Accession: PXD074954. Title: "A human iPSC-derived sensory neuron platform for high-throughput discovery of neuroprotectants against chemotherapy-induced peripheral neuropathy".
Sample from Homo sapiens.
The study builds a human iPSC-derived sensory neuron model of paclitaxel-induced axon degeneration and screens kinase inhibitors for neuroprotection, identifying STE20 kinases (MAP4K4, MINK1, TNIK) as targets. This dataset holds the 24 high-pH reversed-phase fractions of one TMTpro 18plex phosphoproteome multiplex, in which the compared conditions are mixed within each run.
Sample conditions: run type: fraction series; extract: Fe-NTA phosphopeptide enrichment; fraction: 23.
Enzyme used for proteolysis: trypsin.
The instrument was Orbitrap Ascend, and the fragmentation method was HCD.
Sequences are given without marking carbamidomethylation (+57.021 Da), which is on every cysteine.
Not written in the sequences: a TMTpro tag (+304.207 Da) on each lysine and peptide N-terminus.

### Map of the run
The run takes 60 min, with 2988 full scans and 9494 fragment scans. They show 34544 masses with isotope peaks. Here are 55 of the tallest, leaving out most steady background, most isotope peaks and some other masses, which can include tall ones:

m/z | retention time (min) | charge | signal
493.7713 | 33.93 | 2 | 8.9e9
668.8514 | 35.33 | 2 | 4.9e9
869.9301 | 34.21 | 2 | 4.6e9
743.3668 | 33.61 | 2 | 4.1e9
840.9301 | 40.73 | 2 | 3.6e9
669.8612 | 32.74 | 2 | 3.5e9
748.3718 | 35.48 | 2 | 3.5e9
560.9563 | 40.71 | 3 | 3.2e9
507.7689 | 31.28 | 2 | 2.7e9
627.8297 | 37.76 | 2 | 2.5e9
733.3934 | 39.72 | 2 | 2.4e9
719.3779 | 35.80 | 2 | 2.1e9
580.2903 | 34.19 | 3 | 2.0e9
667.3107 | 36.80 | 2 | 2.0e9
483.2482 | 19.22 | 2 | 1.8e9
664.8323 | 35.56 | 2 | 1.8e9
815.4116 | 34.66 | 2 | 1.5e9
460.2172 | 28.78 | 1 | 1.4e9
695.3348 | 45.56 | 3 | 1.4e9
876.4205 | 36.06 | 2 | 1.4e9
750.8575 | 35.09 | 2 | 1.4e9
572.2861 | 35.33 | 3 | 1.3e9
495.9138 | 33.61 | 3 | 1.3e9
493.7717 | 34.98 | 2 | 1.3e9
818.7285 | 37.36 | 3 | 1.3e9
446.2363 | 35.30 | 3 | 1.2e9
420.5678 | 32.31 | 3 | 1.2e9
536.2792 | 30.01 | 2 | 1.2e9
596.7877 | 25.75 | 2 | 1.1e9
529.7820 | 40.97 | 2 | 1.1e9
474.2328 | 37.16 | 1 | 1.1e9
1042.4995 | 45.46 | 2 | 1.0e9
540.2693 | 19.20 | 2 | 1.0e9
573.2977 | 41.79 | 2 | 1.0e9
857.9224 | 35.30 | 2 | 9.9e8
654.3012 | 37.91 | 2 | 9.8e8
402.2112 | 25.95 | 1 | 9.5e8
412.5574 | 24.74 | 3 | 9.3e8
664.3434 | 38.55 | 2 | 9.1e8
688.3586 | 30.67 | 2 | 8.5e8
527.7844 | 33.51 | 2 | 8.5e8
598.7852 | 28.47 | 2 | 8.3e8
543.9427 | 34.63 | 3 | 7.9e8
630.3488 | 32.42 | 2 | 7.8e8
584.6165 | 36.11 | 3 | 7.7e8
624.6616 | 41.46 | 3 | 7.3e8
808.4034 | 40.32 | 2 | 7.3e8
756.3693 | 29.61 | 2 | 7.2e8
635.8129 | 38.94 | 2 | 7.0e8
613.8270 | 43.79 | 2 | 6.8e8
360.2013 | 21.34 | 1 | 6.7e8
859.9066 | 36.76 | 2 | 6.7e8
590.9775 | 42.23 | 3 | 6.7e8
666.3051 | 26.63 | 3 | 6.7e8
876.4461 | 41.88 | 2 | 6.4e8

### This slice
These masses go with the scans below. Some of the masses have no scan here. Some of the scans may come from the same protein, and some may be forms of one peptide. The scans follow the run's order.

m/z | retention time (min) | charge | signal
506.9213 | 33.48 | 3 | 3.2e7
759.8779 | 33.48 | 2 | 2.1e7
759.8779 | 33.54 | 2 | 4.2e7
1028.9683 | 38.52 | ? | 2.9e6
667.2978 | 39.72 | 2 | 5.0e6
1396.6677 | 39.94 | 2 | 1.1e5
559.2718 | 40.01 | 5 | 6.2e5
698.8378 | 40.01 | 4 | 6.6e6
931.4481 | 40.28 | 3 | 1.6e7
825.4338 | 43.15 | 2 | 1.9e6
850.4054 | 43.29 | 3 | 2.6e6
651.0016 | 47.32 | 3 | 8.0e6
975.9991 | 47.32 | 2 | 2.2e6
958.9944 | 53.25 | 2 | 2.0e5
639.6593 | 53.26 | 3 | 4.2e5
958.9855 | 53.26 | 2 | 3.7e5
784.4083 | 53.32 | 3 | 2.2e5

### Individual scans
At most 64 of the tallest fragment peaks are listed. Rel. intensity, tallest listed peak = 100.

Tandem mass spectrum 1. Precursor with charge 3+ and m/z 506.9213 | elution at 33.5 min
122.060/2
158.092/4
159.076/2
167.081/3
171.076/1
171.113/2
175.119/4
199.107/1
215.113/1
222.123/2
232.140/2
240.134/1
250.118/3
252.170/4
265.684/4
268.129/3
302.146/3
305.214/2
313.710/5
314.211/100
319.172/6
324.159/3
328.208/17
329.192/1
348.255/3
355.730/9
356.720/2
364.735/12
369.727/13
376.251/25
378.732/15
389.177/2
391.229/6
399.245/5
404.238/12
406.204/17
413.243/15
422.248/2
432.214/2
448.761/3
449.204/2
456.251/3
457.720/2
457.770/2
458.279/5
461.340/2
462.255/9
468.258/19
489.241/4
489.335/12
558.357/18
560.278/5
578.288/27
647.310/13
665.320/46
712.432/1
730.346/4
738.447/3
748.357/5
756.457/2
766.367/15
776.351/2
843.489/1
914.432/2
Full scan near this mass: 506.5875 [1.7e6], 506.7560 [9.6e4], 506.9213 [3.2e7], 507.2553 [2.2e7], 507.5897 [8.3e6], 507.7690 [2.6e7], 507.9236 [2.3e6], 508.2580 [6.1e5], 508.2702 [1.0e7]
Suggested sequence: AIS[Phospho]PTSATSSGR
Chance of being right: 99%
Protein: Unconventional myosin-Va (MYO5A, Q9Y4I1)
Marked peaks: 175.119 y1 | 232.140 y2 | 319.172 y3 | 406.204 y4 | 578.288 y6 | 665.320 y7 | 766.367 y8 | 432.214 y9++ | 376.251 b1 | 489.335 b2 | 158.092 y1-NH3 | 215.113 y2-NH3 | 302.146 y3-NH3 | 389.177 y4-NH3 | 489.241 y5-H2O | 560.278 y6-H2O | 647.310 y7-H2O | 324.159 y7-H2O++ | 748.357 y8-H2O | 558.357 b3-H3PO4 | 756.457 b5-H3PO4 | 843.489 b6-H3PO4 | 348.255 a1 | 461.340 a2 | 159.076 internal-SA | 171.113 internal-PT-CO | 199.107 internal-PT | 305.214 cleaved tag

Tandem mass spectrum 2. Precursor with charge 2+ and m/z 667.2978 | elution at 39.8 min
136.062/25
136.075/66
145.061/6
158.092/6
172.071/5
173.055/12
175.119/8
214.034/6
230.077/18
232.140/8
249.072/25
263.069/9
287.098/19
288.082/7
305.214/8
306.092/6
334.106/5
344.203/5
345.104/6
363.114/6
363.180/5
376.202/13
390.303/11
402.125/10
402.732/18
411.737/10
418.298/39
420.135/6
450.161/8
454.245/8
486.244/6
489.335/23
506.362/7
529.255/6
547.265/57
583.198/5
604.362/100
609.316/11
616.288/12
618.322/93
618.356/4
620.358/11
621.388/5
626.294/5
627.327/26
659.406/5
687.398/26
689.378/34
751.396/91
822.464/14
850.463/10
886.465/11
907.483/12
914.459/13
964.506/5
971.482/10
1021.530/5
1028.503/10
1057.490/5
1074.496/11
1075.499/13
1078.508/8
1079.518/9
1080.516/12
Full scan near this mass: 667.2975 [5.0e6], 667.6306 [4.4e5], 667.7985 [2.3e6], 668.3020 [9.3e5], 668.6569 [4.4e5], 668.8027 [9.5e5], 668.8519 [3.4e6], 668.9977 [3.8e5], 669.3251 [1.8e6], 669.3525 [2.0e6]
Suggested sequence: LADM[Oxidation]YGGGDD
Chance of being right: 99%
Protein: Cadherin-2 (CDH2, P19022)
Marked peaks: 249.072 y2 | 306.092 y3 | 363.114 y4 | 420.135 y5 | 583.198 y6 | 418.298 b1 | 489.335 b2 | 604.362 b3 | 751.396 b4 | 914.459 b5 | 971.482 b6 | 1028.503 b7 | 288.082 y3-H2O | 345.104 y4-H2O | 402.125 y5-H2O | 687.398 b4-CH4SO | 850.463 b5-CH4SO | 907.483 b6-CH4SO | 964.506 b7-CH4SO | 1021.530 b8-CH4SO | 390.303 a1 | 886.465 a5 | 145.061 internal-GD-CO | 172.071 internal-GGG | 173.055 internal-GD | 230.077 internal-GGD | 263.069 internal-DM[Oxidation] | 287.098 internal-GGGD | 334.106 internal-ADM[Oxidation] | 136.075 immonium Y | 305.214 cleaved tag

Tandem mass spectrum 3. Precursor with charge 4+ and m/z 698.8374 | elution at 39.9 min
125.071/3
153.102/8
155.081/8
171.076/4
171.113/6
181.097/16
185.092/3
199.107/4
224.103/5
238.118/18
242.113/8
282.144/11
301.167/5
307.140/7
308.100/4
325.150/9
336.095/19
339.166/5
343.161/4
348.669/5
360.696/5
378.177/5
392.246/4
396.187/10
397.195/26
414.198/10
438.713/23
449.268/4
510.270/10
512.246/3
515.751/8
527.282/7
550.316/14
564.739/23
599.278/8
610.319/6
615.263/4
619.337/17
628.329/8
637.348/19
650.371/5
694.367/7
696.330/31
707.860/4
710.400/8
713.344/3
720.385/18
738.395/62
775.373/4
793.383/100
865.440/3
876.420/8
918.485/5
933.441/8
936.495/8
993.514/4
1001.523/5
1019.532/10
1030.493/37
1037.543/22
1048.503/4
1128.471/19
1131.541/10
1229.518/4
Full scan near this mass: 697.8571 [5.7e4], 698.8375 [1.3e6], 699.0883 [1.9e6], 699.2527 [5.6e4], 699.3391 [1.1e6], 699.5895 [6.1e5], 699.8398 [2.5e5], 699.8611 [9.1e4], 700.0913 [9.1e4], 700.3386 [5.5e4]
Suggested sequence: SGTSTPTTPGSTAITPGT[Phospho]PPSYSSR
Chance of being right: 99%
Protein: Microtubule-associated protein 2 (MAP2, P11137)
Marked peaks: 512.246 y4 | 599.278 y5 | 696.330 y6 | 348.669 y6++ | 793.383 y7 | 397.195 y7++ | 1128.471 y10 | 564.739 y10++ | 1229.518 y11 | 615.263 y11++ | 392.246 b1 | 449.268 b2 | 550.316 b3 | 637.348 b4 | 738.395 b5 | 936.495 b7 | 1037.543 b8 | 775.373 y7-H2O | 876.420 y8-H3PO4 | 438.713 y8-H3PO4++ | 933.441 y9-H3PO4 | 1030.493 y10-H3PO4 | 515.751 y10-H3PO4++ | 1131.541 y11-H3PO4 | 619.337 b4-H2O | 720.385 b5-H2O | 918.485 b7-H2O | 1019.532 b8-H2O | 710.400 a5 | 155.081 internal-PG | 171.113 internal-TP-CO | 181.097 internal-TP-H2O | 185.092 internal-PS | 199.107 internal-TP | 224.103 internal-PGS-H2O | 242.113 internal-PGS | 282.144 internal-PPS | 336.095 internal-PGT[Phospho] | 343.161 internal-TPGS | 414.198 internal-PGSTA | 527.282 internal-PGSTAI

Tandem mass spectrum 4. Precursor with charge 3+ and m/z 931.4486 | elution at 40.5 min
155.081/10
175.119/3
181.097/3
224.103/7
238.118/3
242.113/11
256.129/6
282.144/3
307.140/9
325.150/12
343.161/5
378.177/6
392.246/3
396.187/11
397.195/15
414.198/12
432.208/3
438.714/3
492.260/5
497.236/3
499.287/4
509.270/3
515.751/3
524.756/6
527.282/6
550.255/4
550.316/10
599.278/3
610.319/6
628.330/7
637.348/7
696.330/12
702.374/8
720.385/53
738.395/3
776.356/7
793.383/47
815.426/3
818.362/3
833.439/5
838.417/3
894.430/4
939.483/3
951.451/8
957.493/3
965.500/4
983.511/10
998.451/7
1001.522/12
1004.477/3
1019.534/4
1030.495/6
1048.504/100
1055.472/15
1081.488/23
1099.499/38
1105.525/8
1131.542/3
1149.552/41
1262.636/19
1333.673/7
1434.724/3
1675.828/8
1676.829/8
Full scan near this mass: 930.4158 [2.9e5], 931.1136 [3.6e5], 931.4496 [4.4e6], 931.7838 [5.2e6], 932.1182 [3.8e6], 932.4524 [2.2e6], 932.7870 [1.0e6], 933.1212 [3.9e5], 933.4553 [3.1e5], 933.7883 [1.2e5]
The same neutral mass as scan 3, at another charge. A modification may sit on another residue here, which would move the fragments between the two sites. Recurring here: scan 3's b1, b3, b4, y5, y6, y7 and y7++.
Suggested sequence: SGTST[Phospho]PTTPGSTAITPGTPPSYSSR
Chance of being right: 95%
Protein: Microtubule-associated protein 2 (MAP2, P11137)
Marked peaks: 175.119 y1 | 599.278 y5 | 696.330 y6 | 793.383 y7 | 397.195 y7++ | 894.430 y8 | 951.451 y9 | 1048.504 y10 | 524.756 y10++ | 1149.552 y11 | 1262.636 y12 | 1333.673 y13 | 1434.724 y14 | 1675.828 y17 | 838.417 y17++ | 392.246 b1 | 550.316 b3 | 637.348 b4 | 818.362 b5 | 776.356 y7-NH3 | 438.714 y8-H2O++ | 1030.495 y10-H2O | 515.751 y10-H2O++ | 1131.542 y11-H2O | 720.385 b5-H3PO4 | 998.451 b7-H2O | 1019.534 b8-H3PO4 | 1099.499 b8-H2O | 155.081 internal-PG | 224.103 internal-PGS-H2O | 238.118 internal-TPG-H2O | 242.113 internal-PGS | 256.129 internal-TPG | 282.144 internal-PPS | 343.161 internal-TPGS | 414.198 internal-PGSTA | 527.282 internal-PGSTAI | 1676.829 y17 isotope

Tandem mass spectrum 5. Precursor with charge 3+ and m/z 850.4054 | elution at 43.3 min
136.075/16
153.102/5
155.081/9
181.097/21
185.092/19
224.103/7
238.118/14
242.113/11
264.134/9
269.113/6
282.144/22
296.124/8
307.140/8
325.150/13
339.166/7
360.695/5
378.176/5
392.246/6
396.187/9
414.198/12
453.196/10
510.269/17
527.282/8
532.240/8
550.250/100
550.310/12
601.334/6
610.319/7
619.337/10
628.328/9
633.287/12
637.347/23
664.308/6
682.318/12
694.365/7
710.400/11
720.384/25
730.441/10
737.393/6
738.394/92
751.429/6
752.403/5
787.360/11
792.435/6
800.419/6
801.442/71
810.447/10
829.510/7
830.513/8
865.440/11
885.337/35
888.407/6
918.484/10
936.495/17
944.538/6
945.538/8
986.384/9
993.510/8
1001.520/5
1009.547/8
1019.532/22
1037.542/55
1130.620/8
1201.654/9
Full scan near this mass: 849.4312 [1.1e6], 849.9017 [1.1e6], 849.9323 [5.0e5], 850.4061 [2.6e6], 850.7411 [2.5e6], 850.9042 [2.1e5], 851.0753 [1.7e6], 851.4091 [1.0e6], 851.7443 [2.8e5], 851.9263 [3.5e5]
Compared with scan 3, the neutral mass is about 243.13 Da lighter. Recurring here: that scan's b1, b3, b4, b5, b7 and b8. Moved by the same mass: scan 3's y4 to 269.113 (y2 here), y6 to 453.196 (y4 here), y7 to 550.250 (y5 here), y10 to 885.337 (y8 here), y11 to 986.384 (y9 here).
Suggested sequence: SGTSTPTTPGSTAITPGT[Phospho]PPSYS
Chance of being right: 95%
Protein: Microtubule-associated protein 2 (MAP2, P11137)
Marked peaks: 269.113 y2 | 453.196 y4 | 550.250 y5 | 885.337 y8 | 986.384 y9 | 392.246 b1 | 550.310 b3 | 637.347 b4 | 738.394 b5 | 936.495 b7 | 1037.542 b8 | 532.240 y5-H2O | 633.287 y6-H3PO4 | 787.360 y8-H3PO4 | 888.407 y9-H3PO4 | 619.337 b4-H2O | 720.384 b5-H2O | 918.484 b7-H2O | 1019.532 b8-H2O | 710.400 a5 | 1009.547 a8 | 155.081 internal-PG | 185.092 internal-PS | 224.103 internal-PGS-H2O | 242.113 internal-PGS | 264.134 internal-PPS-H2O | 282.144 internal-PPS | 414.198 internal-PGSTA | 527.282 internal-PGSTAI | 136.075 immonium Y

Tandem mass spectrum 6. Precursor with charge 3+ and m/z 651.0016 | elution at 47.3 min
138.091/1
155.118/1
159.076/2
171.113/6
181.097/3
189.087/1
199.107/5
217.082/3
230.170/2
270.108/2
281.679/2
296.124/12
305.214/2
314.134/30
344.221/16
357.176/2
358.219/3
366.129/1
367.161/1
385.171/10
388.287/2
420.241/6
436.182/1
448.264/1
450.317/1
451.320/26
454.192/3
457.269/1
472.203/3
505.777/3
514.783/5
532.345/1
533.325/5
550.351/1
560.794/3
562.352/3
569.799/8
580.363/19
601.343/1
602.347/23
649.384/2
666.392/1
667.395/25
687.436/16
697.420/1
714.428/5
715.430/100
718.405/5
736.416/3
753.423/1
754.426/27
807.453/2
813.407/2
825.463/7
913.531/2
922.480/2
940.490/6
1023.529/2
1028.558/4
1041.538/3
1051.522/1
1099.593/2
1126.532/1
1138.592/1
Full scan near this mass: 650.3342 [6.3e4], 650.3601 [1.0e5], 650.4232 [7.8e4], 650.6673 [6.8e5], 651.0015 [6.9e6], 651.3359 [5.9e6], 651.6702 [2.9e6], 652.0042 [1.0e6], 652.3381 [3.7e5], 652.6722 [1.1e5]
Suggested sequence: DLS[Phospho]IPTDASSEK
Chance of being right: 99%
Protein: Microtubule-associated protein 2 (MAP2, P11137)
Marked peaks: 451.320 y1 | 580.363 y2 | 667.395 y3 | 754.426 y4 | 825.463 y5 | 940.490 y6 | 1041.538 y7 | 1138.592 y8 | 569.799 y8++ | 420.241 b1 | 533.325 b2 | 813.407 b4 | 1126.532 b7 | 562.352 y2-H2O | 281.679 y2-H2O++ | 649.384 y3-H2O | 736.416 y4-H2O | 807.453 y5-H2O | 922.480 y6-H2O | 1023.529 y7-H2O | 560.794 y8-H2O++ | 602.347 b3-H3PO4 | 715.430 b4-H3PO4 | 913.531 b6-H3PO4 | 1028.558 b7-H3PO4 | 1099.593 b8-H3PO4 | 159.076 internal-AS | 171.113 internal-PT-CO | 181.097 internal-PT-H2O | 189.087 internal-TD-CO | 199.107 internal-PT | 217.082 internal-TD | 296.124 internal-PTD-H2O | 314.134 internal-PTD | 385.171 internal-PTDA | 472.203 internal-PTDAS | 305.214 cleaved tag

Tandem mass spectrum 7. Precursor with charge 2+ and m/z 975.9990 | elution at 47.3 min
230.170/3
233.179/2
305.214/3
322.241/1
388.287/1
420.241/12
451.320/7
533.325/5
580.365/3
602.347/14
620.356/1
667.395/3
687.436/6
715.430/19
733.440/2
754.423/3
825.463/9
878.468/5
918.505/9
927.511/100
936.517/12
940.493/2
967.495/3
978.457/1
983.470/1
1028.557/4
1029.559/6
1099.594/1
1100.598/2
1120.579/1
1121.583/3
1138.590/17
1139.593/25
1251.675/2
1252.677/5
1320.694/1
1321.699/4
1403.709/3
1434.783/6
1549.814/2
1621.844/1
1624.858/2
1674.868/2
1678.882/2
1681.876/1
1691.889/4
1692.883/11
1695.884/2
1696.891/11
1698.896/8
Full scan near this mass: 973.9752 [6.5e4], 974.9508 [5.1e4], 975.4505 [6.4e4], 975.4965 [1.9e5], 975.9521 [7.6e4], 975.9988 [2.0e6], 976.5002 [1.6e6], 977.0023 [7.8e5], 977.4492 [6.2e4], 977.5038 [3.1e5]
Same neutral mass as scan 6, at another charge and at about the same time. Recurring here: that scan's b2, y1, y2, y3, y4, y5, y6 and y8.
Suggested sequence: DLS[Phospho]IPTDASSEK
Chance of being right: 98%
Protein: Microtubule-associated protein 2 (MAP2, P11137)
Marked peaks: 451.320 y1 | 580.365 y2 | 667.395 y3 | 754.423 y4 | 825.463 y5 | 940.493 y6 | 1138.590 y8 | 1251.675 y9 | 420.241 b1 | 533.325 b2 | 1120.579 y8-H2O | 1320.694 y10-H3PO4 | 602.347 b3-H3PO4 | 715.430 b4-H3PO4 | 1028.557 b7-H3PO4 | 1099.594 b8-H3PO4 | 305.214 cleaved tag

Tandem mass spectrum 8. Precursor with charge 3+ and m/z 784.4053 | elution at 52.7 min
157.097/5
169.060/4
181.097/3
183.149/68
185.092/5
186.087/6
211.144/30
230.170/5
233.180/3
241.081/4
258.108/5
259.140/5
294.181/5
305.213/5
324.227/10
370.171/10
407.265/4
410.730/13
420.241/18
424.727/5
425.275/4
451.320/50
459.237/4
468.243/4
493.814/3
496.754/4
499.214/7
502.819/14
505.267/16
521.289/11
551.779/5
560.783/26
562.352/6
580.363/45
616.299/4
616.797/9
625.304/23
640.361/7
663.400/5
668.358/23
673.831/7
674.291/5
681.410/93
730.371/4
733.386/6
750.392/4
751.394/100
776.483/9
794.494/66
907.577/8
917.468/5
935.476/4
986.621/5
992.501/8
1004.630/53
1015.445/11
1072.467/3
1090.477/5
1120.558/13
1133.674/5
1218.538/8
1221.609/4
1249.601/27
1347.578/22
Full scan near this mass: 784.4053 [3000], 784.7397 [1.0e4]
Suggested sequence: DTFT[Phospho]PSGQEPILTEK
Chance of being right: 99%
Protein: Microtubule-associated protein 2 (MAP2, P11137)
Marked peaks: 451.320 y1 | 580.363 y2 | 681.410 y3 | 794.494 y4 | 907.577 y5 | 1004.630 y6 | 502.819 y6++ | 1133.674 y7 | 420.241 b1 | 521.289 b2 | 668.358 b3 | 1090.477 b7 | 1218.538 b8 | 1347.578 b9 | 562.352 y2-H2O | 663.400 y3-H2O | 776.483 y4-H2O | 986.621 y6-H2O | 493.814 y6-H2O++ | 751.394 b4-H3PO4 | 935.476 b6-H3PO4 | 1015.445 b6-H2O | 992.501 b7-H3PO4 | 1072.467 b7-H2O | 1120.558 b8-H3PO4 | 1249.601 b9-H3PO4 | 640.361 a3 | 157.097 internal-PS-CO | 183.149 internal-PI-CO | 185.092 internal-PS | 186.087 internal-GQ | 211.144 internal-PI | 258.108 internal-QE | 324.227 internal-PIL | 370.171 internal-PSGQ | 425.275 internal-PILT | 468.243 internal-QEPI | 499.214 internal-PSGQE | 305.213 cleaved tag

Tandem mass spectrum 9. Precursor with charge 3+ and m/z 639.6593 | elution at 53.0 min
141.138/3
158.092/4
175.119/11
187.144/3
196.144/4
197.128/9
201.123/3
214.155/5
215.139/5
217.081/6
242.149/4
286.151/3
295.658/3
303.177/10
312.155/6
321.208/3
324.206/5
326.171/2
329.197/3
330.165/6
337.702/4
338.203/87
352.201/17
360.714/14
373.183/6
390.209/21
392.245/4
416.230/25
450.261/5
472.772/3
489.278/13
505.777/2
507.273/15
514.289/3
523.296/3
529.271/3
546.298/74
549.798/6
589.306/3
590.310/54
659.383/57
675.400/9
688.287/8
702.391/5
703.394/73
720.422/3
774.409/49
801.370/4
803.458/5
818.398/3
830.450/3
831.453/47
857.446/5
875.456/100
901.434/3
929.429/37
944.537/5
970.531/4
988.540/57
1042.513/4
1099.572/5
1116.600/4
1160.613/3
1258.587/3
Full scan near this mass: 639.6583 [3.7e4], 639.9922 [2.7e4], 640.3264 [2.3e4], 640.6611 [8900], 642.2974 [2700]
Suggested sequence: SDT[Phospho]LQITDLGVSGAR
Chance of being right: 99%
Protein: Microtubule-associated protein 2 (MAP2, P11137)
Marked peaks: 175.119 y1 | 303.177 y3 | 390.209 y4 | 489.278 y5 | 546.298 y6 | 659.383 y7 | 774.409 y8 | 875.456 y9 | 988.540 y10 | 1116.600 y11 | 392.245 b1 | 507.273 b2 | 688.287 b3 | 801.370 b4 | 929.429 b5 | 1042.513 b6 | 1258.587 b8 | 158.092 y1-NH3 | 286.151 y3-NH3 | 373.183 y4-NH3 | 529.271 y6-NH3 | 857.446 y9-H2O | 970.531 y10-H2O | 1099.572 y11-NH3 | 549.798 y11-H2O++ | 590.310 b3-H3PO4 | 703.394 b4-H3PO4 | 831.453 b5-H3PO4 | 944.537 b6-H3PO4 | 1160.613 b8-H3PO4 | 901.434 a5 | 187.144 internal-IT-CO | 197.128 internal-IT-H2O | 214.155 internal-LQ-CO | 215.139 internal-IT | 217.081 internal-TD | 242.149 internal-LQ | 312.155 internal-ITD-H2O | 330.165 internal-ITD

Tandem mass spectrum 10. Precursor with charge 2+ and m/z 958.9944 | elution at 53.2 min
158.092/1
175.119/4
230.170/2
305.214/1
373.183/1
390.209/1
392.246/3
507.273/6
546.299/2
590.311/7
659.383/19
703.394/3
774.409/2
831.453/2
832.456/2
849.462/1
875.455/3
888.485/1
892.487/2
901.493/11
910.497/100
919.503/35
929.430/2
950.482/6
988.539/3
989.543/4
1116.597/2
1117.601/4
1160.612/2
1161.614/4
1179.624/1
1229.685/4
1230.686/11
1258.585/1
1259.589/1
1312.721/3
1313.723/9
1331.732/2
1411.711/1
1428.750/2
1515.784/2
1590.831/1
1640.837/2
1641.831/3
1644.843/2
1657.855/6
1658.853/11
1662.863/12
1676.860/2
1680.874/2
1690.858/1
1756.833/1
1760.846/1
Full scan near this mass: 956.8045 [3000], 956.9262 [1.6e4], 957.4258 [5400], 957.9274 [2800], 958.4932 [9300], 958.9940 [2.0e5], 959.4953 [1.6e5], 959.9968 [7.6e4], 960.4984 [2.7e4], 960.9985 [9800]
Same neutral mass as scan 9, in a different charge state and at about the same time. Recurring here: that scan's y1, y4, y6, y7, y8, y9, y10 and y11.
Suggested sequence: SDT[Phospho]LQITDLGVSGAR
Chance of being right: 90%
Protein: Microtubule-associated protein 2 (MAP2, P11137)
Marked peaks: 175.119 y1 | 390.209 y4 | 546.299 y6 | 659.383 y7 | 774.409 y8 | 875.455 y9 | 988.539 y10 | 1116.597 y11 | 1229.685 y12 | 392.246 b1 | 507.273 b2 | 929.430 b5 | 1258.585 b8 | 158.092 y1-NH3 | 373.183 y4-NH3 | 1312.721 y13-H3PO4 | 590.311 b3-H3PO4 | 703.394 b4-H3PO4 | 831.453 b5-H3PO4 | 1160.612 b8-H3PO4 | 305.214 cleaved tag | 832.456 b5-H3PO4 isotope | 1259.589 b8 isotope

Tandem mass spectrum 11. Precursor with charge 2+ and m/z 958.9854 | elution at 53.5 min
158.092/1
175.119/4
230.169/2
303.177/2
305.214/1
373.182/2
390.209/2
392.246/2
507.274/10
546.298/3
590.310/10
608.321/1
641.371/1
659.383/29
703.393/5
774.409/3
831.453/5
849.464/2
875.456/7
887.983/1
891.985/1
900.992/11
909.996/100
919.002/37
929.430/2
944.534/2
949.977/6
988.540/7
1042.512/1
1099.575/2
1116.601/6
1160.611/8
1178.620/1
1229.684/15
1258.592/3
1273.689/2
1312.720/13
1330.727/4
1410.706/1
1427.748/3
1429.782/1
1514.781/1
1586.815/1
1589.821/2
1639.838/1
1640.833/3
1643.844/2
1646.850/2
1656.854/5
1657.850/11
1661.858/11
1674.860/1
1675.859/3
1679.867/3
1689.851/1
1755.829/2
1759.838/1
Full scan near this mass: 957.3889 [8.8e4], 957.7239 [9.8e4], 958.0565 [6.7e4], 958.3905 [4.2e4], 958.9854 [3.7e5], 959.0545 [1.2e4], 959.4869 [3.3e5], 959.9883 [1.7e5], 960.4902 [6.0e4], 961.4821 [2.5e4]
The same neutral mass as scan 9, in a different charge state. Shared peaks include scan 9's y3, y4, y6, y7, y8, y9, y10 and y11.
Suggested sequence: SDT[Phospho]LQITDLGVSGAR
Chance of being right: 99%
Protein: Microtubule-associated protein 2 (MAP2, P11137)
Marked peaks: 175.119 y1 | 303.177 y3 | 390.209 y4 | 546.298 y6 | 659.383 y7 | 774.409 y8 | 875.456 y9 | 988.540 y10 | 1116.601 y11 | 1229.684 y12 | 1410.706 y13 | 392.246 b1 | 507.274 b2 | 929.430 b5 | 1042.512 b6 | 1258.592 b8 | 158.092 y1-NH3 | 373.182 y4-NH3 | 641.371 y7-H2O | 1099.575 y11-NH3 | 1312.720 y13-H3PO4 | 1427.748 y14-H3PO4 | 590.310 b3-H3PO4 | 703.393 b4-H3PO4 | 831.453 b5-H3PO4 | 944.534 b6-H3PO4 | 1160.611 b8-H3PO4 | 1273.689 b9-H3PO4 | 1330.727 b10-H3PO4 | 1429.782 b11-H3PO4 | 909.996 precursor-H3PO4++ | 949.977 precursor-H2O++ | 305.214 cleaved tag

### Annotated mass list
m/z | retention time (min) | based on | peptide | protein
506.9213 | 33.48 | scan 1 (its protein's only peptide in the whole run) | AIS[Phospho]PTSATSSGR | MYO5A (rests on one peptide)
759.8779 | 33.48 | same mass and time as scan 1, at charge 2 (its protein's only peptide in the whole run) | AIS[Phospho]PTSATSSGR | MYO5A (rests on one peptide)
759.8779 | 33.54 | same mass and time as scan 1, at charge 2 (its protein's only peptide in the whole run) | AIS[Phospho]PTSATSSGR | MYO5A (rests on one peptide)
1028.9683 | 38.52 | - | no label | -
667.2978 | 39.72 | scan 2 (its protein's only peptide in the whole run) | LADM[Oxidation]YGGGDD | CDH2 (rests on one peptide)
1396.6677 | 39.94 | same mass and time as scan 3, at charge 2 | SGTSTPTTPGSTAITPGT[Phospho]PPSYSSR | MAP2
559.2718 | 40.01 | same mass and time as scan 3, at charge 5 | SGTSTPTTPGSTAITPGT[Phospho]PPSYSSR | MAP2
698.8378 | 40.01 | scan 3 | SGTSTPTTPGSTAITPGT[Phospho]PPSYSSR | MAP2
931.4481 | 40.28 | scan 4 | SGTST[Phospho]PTTPGSTAITPGTPPSYSSR | MAP2
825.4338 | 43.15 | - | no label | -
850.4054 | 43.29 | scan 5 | SGTSTPTTPGSTAITPGT[Phospho]PPSYS | MAP2
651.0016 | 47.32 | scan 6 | DLS[Phospho]IPTDASSEK | MAP2
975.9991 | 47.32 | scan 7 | DLS[Phospho]IPTDASSEK | MAP2
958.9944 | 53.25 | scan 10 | SDT[Phospho]LQITDLGVSGAR | MAP2
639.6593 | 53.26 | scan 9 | SDT[Phospho]LQITDLGVSGAR | MAP2
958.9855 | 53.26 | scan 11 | SDT[Phospho]LQITDLGVSGAR | MAP2
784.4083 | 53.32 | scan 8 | DTFT[Phospho]PSGQEPILTEK | MAP2

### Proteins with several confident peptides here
- Scans 3, 4, 5, 6, 7, 8, 9, 10 and 11: 5 peptides of Microtubule-associated protein 2 (MAP2, P11137). These scans cover residues 424-438, 1003-1014, 1252-1266 and 1588-1612 of its 1827 residues.